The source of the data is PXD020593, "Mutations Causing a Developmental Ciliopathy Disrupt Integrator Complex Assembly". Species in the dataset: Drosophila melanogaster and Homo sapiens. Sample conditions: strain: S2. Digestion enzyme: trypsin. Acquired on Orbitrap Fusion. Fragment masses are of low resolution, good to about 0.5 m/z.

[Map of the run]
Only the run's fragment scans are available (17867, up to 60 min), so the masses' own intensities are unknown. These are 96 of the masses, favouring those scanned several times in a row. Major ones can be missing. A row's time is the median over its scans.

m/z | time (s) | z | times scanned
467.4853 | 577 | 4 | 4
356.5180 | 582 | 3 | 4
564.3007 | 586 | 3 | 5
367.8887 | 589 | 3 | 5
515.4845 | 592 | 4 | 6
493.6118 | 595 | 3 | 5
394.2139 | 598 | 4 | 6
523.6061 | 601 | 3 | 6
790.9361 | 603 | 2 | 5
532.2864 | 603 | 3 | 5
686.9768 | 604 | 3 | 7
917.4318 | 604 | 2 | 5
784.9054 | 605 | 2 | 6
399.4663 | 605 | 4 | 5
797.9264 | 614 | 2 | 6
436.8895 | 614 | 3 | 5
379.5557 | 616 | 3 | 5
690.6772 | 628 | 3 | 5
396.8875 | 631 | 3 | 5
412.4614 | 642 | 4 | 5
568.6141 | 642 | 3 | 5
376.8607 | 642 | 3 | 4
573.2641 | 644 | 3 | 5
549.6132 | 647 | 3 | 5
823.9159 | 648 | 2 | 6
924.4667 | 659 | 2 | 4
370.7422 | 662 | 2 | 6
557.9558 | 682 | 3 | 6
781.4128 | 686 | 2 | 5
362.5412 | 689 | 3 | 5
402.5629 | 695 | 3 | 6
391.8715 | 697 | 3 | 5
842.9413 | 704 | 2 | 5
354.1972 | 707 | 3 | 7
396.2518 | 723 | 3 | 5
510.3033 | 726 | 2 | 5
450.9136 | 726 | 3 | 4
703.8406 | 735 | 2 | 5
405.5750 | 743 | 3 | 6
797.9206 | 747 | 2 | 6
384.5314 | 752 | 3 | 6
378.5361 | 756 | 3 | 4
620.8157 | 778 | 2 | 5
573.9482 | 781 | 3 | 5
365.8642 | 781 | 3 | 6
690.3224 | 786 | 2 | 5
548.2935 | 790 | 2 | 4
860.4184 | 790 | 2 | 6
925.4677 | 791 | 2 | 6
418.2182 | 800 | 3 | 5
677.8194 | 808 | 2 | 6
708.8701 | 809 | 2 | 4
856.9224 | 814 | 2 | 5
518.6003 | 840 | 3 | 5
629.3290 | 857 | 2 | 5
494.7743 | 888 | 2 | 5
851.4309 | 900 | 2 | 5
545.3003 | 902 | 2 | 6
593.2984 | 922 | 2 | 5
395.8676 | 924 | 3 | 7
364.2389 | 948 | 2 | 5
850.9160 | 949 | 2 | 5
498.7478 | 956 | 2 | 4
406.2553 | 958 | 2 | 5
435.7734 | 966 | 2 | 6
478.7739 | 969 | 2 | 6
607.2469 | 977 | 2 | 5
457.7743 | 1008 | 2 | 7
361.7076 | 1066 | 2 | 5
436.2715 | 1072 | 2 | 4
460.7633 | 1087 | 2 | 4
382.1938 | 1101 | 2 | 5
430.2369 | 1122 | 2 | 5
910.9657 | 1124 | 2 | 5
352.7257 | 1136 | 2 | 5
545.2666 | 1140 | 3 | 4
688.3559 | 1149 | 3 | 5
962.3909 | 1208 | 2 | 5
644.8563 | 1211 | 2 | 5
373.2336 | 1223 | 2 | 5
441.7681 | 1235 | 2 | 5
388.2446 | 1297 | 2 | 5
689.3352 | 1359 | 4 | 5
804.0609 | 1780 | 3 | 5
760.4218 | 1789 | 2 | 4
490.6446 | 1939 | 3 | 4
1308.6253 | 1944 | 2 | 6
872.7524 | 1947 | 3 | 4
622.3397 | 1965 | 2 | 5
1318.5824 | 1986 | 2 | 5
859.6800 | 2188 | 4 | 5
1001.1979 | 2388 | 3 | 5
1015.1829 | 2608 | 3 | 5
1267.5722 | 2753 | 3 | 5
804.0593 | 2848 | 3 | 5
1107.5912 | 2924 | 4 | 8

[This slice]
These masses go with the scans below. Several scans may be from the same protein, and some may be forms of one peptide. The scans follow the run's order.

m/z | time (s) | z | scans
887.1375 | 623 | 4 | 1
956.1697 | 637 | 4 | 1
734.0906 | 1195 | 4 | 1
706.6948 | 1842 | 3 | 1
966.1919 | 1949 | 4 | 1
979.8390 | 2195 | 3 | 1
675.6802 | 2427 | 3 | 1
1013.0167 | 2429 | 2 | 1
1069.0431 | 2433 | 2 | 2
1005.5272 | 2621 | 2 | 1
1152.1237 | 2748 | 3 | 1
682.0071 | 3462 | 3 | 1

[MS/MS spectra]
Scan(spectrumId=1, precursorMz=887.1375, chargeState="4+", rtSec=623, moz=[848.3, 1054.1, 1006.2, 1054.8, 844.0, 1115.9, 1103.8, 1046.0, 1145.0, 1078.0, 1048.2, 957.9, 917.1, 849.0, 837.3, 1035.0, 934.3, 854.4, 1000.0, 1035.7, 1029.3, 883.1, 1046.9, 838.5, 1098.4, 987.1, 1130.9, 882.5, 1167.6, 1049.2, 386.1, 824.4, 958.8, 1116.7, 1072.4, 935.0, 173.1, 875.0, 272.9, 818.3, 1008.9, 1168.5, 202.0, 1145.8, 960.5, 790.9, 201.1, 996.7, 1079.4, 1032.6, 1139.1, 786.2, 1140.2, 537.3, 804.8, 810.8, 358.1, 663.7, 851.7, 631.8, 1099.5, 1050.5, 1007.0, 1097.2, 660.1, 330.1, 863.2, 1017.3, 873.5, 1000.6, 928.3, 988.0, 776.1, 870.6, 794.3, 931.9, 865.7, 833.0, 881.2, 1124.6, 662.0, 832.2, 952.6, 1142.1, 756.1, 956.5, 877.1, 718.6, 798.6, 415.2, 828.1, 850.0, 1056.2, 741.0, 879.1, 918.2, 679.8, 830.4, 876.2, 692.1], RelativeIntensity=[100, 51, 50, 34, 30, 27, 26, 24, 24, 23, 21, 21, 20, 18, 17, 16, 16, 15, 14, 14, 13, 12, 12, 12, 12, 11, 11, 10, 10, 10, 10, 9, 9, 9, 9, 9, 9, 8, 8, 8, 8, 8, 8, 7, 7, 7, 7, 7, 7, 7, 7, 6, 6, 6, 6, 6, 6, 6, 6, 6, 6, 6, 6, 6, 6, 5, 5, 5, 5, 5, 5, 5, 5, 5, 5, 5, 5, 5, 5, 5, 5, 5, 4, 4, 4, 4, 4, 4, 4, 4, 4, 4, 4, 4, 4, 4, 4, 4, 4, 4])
Possible identities:
* LSGGAGSGSAGSGHEGAN(deam)GNSGGAGSNTTNSGGESPRPMR: highly likely, 85%
Source protein: Protein enabled (ena, Q8T4F7)
Peak labels: 824.4 = y16^2; 917.1 = y19^2; 960.5 = y20^2; 1046.0 = y22^2; 1103.8 = y23^2; 1167.6 = y25^2; 1006.2 = y33^3; 1054.1 = y35^3; 1078.0 = y36^3; 1115.9 = y38^3; 1145.0 = y39^3; 201.1 = b2; 854.4 = y7-H2O; 848.3 = b21-H2O^2; 173.1 = a2; 386.1 = b5 or y3-NH3

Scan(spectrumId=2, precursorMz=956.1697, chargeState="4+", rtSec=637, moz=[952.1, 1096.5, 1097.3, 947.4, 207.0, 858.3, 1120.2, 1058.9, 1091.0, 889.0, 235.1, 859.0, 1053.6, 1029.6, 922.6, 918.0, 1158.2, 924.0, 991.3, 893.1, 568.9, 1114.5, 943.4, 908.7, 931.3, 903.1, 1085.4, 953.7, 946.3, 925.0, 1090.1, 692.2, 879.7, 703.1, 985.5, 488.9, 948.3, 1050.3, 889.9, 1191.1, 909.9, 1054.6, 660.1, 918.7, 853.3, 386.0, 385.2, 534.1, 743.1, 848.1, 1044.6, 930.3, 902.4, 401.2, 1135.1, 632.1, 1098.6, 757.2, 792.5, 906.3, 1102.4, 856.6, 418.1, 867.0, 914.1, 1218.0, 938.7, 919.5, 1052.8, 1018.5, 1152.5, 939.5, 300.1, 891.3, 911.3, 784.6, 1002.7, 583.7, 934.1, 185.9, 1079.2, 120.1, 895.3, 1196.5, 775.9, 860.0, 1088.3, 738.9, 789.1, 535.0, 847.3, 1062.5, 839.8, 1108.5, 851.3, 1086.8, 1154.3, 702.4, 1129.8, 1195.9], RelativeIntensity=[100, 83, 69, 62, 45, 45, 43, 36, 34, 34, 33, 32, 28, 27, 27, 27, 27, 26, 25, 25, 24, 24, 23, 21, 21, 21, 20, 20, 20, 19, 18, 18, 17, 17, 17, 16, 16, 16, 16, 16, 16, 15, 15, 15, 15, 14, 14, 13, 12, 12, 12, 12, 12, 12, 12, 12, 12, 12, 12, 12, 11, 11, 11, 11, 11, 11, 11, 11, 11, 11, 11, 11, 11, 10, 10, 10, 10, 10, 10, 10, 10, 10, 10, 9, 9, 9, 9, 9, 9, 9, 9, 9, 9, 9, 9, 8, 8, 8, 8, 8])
Possible identities: unassigned

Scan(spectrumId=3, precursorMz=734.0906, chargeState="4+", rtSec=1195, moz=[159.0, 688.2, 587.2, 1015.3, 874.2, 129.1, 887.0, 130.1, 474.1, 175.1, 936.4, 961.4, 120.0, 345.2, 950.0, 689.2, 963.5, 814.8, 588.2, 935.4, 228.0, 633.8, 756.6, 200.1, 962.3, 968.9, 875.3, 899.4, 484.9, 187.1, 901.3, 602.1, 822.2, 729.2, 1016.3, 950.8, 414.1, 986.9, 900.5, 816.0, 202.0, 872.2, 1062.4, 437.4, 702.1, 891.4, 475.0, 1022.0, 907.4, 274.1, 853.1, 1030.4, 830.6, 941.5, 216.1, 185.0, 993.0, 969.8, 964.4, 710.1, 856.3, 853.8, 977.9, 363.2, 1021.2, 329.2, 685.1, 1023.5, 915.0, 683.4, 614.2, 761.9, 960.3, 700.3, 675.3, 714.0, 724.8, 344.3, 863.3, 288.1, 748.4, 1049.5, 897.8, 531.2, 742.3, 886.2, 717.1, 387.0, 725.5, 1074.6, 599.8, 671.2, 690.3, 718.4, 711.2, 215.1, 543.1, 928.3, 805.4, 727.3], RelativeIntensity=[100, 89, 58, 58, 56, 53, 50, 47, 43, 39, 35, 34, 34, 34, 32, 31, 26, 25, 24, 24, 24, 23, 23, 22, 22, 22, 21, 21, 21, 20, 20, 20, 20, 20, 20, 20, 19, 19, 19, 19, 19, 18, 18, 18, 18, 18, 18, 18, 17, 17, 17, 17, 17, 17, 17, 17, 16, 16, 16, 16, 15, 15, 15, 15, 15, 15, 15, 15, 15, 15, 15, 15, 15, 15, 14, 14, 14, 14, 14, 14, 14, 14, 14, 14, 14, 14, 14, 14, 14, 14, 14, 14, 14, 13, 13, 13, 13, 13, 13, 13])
Possible identities:
* AKESDAPNSDPKDSGEN(deam)GATSWTLEGLR: highly likely, 90%
* AKESDAPN(deam)SDPKDSGENGATSWTLEGLR: less likely, 5%
Positional isomers that this scan does not fully resolve.
Source protein: RNA polymerase II transcriptional coactivator (Ssb-c31a, Q9VLR5)
Peak labels (best match): 175.1 = y1; 288.1 = y2; 345.2 = y3; 474.1 = y4; 587.2 = y5; 688.2 = y6; 874.2 = y7; 961.4 = y8; 1062.4 = y9; 200.1 = b2; 531.2 = b5; 602.1 = b6; 1015.3 = b10; 814.8 = b16^2; 936.4 = b19^2; 986.9 = b20^2; 1030.4 = b21^2; 159.0 = imm(W); 475.0 = y4 13C; 588.2 = y5 13C; 689.2 = y6 13C; 875.3 = y7 13C; 962.3 = y8 13C; 1016.3 = b10 13C

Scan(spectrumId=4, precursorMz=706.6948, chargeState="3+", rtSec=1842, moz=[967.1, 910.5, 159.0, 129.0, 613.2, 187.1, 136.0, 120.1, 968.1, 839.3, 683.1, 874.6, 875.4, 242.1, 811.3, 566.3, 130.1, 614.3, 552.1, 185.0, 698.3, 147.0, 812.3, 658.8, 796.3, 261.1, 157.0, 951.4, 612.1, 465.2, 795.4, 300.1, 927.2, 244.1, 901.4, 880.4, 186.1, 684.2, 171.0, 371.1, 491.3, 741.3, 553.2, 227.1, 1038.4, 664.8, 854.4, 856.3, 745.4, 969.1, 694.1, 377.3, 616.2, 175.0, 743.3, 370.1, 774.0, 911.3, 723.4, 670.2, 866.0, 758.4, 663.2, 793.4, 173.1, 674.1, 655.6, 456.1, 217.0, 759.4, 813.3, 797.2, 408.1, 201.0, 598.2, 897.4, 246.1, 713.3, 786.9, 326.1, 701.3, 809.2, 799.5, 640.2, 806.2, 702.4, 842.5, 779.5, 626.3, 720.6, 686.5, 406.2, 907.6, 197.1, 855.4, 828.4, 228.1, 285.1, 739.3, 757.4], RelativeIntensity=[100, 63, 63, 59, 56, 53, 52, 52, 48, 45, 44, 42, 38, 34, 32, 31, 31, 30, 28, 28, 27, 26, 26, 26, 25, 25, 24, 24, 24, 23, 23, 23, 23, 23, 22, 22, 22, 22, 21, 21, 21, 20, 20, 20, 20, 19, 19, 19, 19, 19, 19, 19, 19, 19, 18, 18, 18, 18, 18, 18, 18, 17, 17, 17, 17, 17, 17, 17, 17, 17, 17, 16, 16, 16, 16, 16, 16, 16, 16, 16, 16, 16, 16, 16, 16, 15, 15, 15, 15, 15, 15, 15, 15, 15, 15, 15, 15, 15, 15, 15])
Possible identities:
* QLQQGAAGGLGGLGNLMSGFGGK: almost certain, 99%
Source protein: Signal recognition particle 54 kDa protein (Srp54k, Q9V3D9)
Peak labels: 147.0 = y1; 261.1 = y3; 408.1 = y4; 465.2 = y5; 552.1 = y6; 683.1 = y7; 796.3 = y8; 910.5 = y9; 874.6 = y20^2; 242.1 = b2; 370.1 = b3; 811.3 = b9; 491.3 = b11^2; 1038.4 = b12; 129.0 = y1-H2O; 598.2 = a6 or y13^2; 120.1 = imm(F); 684.2 = y7 13C; 797.2 = y8 13C; 911.3 = y9 13C

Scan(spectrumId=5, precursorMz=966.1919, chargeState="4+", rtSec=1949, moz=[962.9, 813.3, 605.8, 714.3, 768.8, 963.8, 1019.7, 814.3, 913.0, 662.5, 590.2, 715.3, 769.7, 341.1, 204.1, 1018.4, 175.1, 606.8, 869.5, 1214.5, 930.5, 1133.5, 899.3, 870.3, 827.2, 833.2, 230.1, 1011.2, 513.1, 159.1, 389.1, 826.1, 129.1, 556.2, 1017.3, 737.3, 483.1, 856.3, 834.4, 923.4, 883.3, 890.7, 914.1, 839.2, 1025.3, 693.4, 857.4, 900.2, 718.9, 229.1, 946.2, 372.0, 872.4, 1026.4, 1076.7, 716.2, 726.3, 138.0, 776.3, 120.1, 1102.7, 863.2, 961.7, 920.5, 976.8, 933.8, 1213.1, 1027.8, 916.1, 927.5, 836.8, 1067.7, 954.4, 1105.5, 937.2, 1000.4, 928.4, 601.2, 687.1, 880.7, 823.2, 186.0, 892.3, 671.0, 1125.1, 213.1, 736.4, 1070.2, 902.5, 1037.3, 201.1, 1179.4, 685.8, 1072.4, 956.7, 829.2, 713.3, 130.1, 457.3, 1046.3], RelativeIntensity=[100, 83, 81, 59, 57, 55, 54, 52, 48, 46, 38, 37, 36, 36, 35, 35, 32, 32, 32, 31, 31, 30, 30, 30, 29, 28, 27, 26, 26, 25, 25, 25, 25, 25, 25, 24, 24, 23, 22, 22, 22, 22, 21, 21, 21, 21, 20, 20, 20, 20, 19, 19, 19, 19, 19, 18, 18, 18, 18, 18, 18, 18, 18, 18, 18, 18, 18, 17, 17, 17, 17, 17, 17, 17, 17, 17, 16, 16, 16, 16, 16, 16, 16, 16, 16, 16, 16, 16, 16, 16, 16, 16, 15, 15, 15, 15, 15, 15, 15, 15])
Possible identities:
* IMRPTDVPDQGLLC(cam)DLLWSDPDKDTM(ox)GWGENDR: almost certain, 99%
Source protein: Serine/threonine-protein phosphatase alpha-2 isoform (Pp1-87B, P12982) (or a close relative)
Peak labels: 175.1 = y1; 590.2 = y5; 776.3 = y6; 833.2 = y7; 768.8 = y13^2; 962.9 = y16^2; 1019.7 = y17^2; 1133.5 = y19^2; 201.1 = b3^2; 714.3 = b6; 813.3 = b7; 1025.3 = b9; 605.8 = b11^2; 662.5 = b12^2; 718.9 = b13^2; 856.3 = b15^2; 913.0 = b16^2; 892.3 = b8-H2O; 159.1 = imm(W); 814.3 = b7 13C

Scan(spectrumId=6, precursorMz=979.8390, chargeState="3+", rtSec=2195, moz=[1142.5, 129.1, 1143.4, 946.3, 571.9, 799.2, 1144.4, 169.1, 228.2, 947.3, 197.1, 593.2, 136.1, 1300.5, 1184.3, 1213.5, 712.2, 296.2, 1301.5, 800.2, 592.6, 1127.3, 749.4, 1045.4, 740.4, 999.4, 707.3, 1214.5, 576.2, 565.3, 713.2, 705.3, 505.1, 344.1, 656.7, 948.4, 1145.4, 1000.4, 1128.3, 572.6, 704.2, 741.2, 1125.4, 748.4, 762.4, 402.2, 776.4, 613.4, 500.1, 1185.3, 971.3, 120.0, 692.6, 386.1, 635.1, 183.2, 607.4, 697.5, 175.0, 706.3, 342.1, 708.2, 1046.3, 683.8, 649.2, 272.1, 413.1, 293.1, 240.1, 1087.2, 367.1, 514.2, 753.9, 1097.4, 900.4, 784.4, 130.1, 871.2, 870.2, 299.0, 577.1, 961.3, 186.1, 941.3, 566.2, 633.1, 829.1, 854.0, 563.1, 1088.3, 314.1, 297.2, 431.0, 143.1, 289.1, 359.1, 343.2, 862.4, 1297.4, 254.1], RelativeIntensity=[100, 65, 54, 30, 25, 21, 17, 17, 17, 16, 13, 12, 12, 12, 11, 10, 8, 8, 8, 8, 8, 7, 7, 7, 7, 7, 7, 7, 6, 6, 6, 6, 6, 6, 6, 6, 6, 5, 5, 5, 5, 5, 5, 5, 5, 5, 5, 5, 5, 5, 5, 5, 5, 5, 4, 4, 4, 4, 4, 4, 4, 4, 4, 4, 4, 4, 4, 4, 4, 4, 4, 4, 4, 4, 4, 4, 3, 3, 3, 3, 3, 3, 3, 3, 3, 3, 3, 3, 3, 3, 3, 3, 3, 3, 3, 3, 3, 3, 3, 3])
Possible identities:
* VKPPFYAMYEQGLISAPVFSFYLNR: almost certain, 99%
Source protein: Cathepsin D (cathD, Q7K485)
Peak labels: 175.0 = y1; 289.1 = y2; 565.3 = y4; 712.2 = y5; 799.2 = y6; 946.3 = y7; 1045.4 = y8; 1142.5 = y9; 571.9 = y9^2; 1213.5 = y10; 1300.5 = y11; 707.3 = y12^2; 228.2 = b2; 1097.4 = b9; 1125.4 = y9-NH3; 120.0 = imm(F); 136.1 = imm(Y); 800.2 = y6 13C; 947.3 = y7 13C; 1046.3 = y8 13C; 1143.4 = y9 13C; 1214.5 = y10 13C; 1301.5 = y11 13C

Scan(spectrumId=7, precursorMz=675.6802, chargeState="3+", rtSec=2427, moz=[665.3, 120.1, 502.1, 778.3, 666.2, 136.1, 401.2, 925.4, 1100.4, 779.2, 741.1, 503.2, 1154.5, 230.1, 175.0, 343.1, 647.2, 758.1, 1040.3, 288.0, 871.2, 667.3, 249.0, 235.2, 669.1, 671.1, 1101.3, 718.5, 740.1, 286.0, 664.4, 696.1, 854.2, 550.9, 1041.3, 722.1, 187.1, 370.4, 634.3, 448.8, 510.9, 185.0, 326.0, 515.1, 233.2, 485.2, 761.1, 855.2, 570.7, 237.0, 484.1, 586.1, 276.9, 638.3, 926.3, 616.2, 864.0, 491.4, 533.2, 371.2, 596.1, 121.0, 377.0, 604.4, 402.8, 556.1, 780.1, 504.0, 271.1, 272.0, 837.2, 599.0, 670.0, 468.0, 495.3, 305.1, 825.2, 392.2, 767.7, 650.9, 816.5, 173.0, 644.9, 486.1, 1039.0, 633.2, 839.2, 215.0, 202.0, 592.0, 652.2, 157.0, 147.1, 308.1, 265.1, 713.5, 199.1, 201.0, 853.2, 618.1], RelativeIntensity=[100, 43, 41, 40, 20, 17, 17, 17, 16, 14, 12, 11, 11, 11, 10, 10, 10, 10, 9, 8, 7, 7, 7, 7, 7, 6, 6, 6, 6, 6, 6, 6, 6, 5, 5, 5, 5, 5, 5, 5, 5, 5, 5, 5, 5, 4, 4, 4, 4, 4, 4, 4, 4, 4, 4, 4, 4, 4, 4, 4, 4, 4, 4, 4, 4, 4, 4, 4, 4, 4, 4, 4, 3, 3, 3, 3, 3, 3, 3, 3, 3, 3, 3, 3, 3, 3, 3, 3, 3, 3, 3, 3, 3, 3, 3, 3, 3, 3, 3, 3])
Possible identities:
* GPDNTTTALNDFLYTLLR: almost certain, 99%
Source protein: Nipped-B protein (Nipped-B, Q7PLI2)
Peak labels: 175.0 = y1; 288.0 = y2; 401.2 = y3; 502.1 = y4; 665.3 = y5; 778.3 = y6; 925.4 = y7; 1040.3 = y8; 1154.5 = y9; 634.3 = y10^2; 586.1 = b6; 758.1 = b8; 871.2 = b9; 1100.4 = b11; 647.2 = y5-H2O; 468.0 = b5-NH3; 740.1 = b8-H2O; 120.1 = imm(F); 136.1 = imm(Y); 503.2 = y4 13C; 666.2 = y5 13C; 779.2 = y6 13C; 926.3 = y7 13C; 1041.3 = y8 13C; 1101.3 = b11 13C

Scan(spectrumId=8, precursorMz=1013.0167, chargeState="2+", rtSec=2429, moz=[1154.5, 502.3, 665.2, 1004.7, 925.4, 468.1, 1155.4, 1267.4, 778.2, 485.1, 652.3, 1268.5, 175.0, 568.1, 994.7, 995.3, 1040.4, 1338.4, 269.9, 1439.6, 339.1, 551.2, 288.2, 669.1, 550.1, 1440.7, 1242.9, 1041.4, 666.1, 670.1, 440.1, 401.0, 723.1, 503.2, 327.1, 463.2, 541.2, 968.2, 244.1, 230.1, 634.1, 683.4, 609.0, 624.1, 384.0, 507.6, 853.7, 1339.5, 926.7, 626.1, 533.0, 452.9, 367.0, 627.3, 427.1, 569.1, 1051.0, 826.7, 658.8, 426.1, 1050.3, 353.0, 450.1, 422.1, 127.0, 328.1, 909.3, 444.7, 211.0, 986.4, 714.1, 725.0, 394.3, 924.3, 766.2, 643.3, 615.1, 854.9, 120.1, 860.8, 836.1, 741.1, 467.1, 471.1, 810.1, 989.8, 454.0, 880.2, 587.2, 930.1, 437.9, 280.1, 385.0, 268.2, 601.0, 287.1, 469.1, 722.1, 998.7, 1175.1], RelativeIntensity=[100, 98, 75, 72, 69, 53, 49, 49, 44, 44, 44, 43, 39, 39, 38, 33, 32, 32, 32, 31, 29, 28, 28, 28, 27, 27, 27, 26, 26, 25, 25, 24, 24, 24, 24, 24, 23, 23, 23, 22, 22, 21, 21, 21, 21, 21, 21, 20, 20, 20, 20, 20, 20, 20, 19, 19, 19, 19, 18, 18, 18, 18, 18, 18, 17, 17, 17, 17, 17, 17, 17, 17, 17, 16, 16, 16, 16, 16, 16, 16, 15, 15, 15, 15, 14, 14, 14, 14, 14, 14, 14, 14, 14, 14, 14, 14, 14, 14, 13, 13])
Same neutral mass as scan 7, in a different charge state and at about the same time. Shared peaks include scan 7's y1, y4, y5, y6, y7, y8 and y9.
Possible identities:
* GPDNTTTALNDFLYTLLR: almost certain, 99%
Source protein: Nipped-B protein (Nipped-B, Q7PLI2)
Peak labels: 175.0 = y1; 502.3 = y4; 665.2 = y5; 778.2 = y6; 925.4 = y7; 1040.4 = y8; 1154.5 = y9; 1267.4 = y10; 1338.4 = y11; 1439.6 = y12; 269.9 = b3; 384.0 = b4; 485.1 = b5; 367.0 = b4-NH3; 467.1 = b5-H2O; 468.1 = b5-NH3; 568.1 = b6-H2O; 669.1 = b7-H2O; 741.1 = b8-NH3; 127.0 = a2; 120.1 = imm(F); 469.1 = b5-NH3 13C; 503.2 = y4 13C; 666.1 = y5 13C; 1041.4 = y8 13C; 1155.4 = y9 13C; 1268.5 = y10 13C; 1339.5 = y11 13C; 1440.7 = y12 13C

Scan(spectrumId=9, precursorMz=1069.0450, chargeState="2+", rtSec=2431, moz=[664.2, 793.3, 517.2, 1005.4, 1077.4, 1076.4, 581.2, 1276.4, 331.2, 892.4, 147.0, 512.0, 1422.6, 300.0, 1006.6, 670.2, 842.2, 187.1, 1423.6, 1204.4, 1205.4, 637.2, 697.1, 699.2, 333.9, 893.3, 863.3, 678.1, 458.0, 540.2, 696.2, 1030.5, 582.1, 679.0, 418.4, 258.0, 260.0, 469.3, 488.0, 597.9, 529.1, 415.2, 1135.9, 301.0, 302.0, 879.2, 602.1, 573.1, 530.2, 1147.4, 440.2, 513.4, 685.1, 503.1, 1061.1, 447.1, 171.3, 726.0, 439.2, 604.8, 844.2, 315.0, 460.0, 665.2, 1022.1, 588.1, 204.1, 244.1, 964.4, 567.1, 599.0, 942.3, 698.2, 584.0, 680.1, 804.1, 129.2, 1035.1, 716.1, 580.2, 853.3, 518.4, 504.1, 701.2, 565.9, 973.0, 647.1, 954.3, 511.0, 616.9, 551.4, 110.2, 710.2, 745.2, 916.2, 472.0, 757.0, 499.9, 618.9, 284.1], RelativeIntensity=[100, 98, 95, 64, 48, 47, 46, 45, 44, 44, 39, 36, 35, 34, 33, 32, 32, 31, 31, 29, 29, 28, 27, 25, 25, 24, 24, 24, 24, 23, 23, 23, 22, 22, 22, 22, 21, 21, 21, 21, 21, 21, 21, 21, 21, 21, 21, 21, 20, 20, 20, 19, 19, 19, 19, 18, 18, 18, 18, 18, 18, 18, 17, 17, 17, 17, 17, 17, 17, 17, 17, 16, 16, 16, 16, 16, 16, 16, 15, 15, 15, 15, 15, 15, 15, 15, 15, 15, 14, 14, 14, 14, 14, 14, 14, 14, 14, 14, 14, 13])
Possible identities:
* LGEDNSVFAQALVEFGEALK: almost certain, 99%
Source protein: Endophilin-A (EndoA, Q8T390)
Peak labels: 147.0 = y1; 260.0 = y2; 331.2 = y3; 460.0 = y4; 517.2 = y5; 664.2 = y6; 793.3 = y7; 892.4 = y8; 1005.4 = y9; 1076.4 = y10; 1204.4 = y11; 1422.6 = y13; 300.0 = b3; 415.2 = b4; 529.1 = b5; 511.0 = b5-H2O; 512.0 = b5-NH3; 697.1 = b7-H2O; 844.2 = b8-H2O; 916.2 = b9-NH3; 588.1 = a6; 665.2 = y6 13C; 893.3 = y8 13C; 1423.6 = y13 13C

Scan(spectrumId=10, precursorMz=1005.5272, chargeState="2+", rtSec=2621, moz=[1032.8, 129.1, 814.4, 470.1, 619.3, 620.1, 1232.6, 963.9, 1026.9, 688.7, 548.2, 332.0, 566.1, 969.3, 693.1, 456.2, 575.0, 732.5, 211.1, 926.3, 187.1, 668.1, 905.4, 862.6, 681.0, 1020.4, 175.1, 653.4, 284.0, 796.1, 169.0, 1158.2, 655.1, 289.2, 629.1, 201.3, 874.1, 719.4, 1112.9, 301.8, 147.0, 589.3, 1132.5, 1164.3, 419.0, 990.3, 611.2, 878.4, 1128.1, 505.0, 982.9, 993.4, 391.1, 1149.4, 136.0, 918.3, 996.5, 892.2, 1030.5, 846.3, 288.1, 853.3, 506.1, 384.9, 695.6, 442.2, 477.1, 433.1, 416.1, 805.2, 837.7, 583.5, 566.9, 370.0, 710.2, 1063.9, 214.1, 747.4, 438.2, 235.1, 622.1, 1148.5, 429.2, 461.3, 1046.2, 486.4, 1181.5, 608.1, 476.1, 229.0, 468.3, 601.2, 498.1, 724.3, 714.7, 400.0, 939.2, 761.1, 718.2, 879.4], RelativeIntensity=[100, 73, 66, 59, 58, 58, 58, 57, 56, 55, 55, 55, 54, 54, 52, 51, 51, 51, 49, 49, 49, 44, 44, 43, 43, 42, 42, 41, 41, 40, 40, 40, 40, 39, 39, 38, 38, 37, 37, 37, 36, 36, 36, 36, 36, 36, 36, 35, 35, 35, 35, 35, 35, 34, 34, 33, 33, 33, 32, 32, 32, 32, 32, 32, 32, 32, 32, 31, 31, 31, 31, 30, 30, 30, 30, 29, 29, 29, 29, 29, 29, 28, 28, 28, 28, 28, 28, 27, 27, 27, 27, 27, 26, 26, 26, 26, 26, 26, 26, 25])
Possible identities:
* YATDDVNVITTVVLDLMK: highly likely, 90%
Source protein: DNA repair protein Rev1 (Rev1, Q9W0P2)
Peak labels: 147.0 = y1; 391.1 = y3; 619.3 = y5; 718.2 = y6; 1132.5 = y10; 235.1 = b2; 566.1 = b5; 878.4 = b8; 129.1 = y1-H2O; 601.2 = y5-H2O; 433.1 = b4-H2O; 548.2 = b5-H2O; 761.1 = b7-H2O; 996.5 = p-H2O^2; 879.4 = b8 13C

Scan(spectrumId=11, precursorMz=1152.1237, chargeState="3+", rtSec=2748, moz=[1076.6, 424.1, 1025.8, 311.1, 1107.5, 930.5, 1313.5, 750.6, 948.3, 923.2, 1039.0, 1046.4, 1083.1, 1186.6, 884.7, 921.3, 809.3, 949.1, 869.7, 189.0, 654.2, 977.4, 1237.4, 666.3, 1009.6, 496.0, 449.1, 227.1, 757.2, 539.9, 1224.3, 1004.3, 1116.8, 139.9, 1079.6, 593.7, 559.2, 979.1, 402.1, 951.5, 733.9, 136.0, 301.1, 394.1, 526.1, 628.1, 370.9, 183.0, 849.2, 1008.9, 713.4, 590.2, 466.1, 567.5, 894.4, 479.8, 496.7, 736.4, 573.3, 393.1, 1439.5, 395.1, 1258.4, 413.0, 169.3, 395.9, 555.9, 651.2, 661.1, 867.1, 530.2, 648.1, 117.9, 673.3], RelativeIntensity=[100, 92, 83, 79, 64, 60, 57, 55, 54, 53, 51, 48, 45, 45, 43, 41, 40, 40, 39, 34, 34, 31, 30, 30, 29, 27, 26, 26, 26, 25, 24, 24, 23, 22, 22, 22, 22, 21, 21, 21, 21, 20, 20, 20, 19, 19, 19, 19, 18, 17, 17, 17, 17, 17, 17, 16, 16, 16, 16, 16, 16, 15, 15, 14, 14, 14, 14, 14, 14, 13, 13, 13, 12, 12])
Possible identities: not identified

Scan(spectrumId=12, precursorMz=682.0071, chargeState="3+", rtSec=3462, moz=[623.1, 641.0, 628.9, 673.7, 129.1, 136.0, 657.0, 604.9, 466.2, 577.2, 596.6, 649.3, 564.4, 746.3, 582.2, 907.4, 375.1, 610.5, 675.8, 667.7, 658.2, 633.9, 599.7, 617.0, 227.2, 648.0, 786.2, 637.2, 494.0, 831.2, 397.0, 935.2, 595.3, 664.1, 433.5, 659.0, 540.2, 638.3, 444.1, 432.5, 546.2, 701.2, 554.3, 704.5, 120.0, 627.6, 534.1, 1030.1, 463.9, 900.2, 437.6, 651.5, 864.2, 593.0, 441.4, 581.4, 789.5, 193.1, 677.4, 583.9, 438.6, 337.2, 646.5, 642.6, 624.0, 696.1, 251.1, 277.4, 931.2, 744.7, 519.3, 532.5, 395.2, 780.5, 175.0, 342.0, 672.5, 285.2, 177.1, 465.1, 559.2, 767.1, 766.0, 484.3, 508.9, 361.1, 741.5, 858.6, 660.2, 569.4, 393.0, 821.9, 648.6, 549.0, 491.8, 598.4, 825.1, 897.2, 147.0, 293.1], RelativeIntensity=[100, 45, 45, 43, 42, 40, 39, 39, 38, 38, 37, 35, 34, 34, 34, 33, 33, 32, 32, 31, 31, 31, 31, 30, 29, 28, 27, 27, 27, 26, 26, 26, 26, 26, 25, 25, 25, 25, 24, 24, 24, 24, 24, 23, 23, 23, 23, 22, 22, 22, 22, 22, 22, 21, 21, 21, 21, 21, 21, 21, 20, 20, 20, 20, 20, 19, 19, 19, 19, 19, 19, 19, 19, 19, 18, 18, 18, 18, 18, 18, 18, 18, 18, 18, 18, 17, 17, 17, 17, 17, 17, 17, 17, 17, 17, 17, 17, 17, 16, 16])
Possible identities: unknown

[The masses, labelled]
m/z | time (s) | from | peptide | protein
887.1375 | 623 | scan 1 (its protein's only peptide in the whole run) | LSGGAGSGSAGSGHEGAN(deam)GNSGGAGSNTTNSGGESPRPMR | ena (rests on one peptide)
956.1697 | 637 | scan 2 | unassigned | -
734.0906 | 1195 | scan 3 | AKESDAPNSDPKDSGEN(deam)GATSWTLEGLR (site uncertain) | Ssb-c31a
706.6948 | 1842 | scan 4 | QLQQGAAGGLGGLGNLMSGFGGK | Srp54k
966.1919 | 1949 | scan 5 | IMRPTDVPDQGLLC(cam)DLLWSDPDKDTM(ox)GWGENDR | Pp1-87B (or a close relative)
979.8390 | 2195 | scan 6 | VKPPFYAMYEQGLISAPVFSFYLNR | cathD
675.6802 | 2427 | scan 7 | GPDNTTTALNDFLYTLLR | Nipped-B
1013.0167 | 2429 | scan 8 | GPDNTTTALNDFLYTLLR | Nipped-B
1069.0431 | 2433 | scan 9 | LGEDNSVFAQALVEFGEALK | EndoA
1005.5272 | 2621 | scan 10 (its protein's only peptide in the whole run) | YATDDVNVITTVVLDLMK | Rev1 (rests on one peptide)
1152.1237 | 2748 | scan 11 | unassigned | -
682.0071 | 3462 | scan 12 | unassigned | -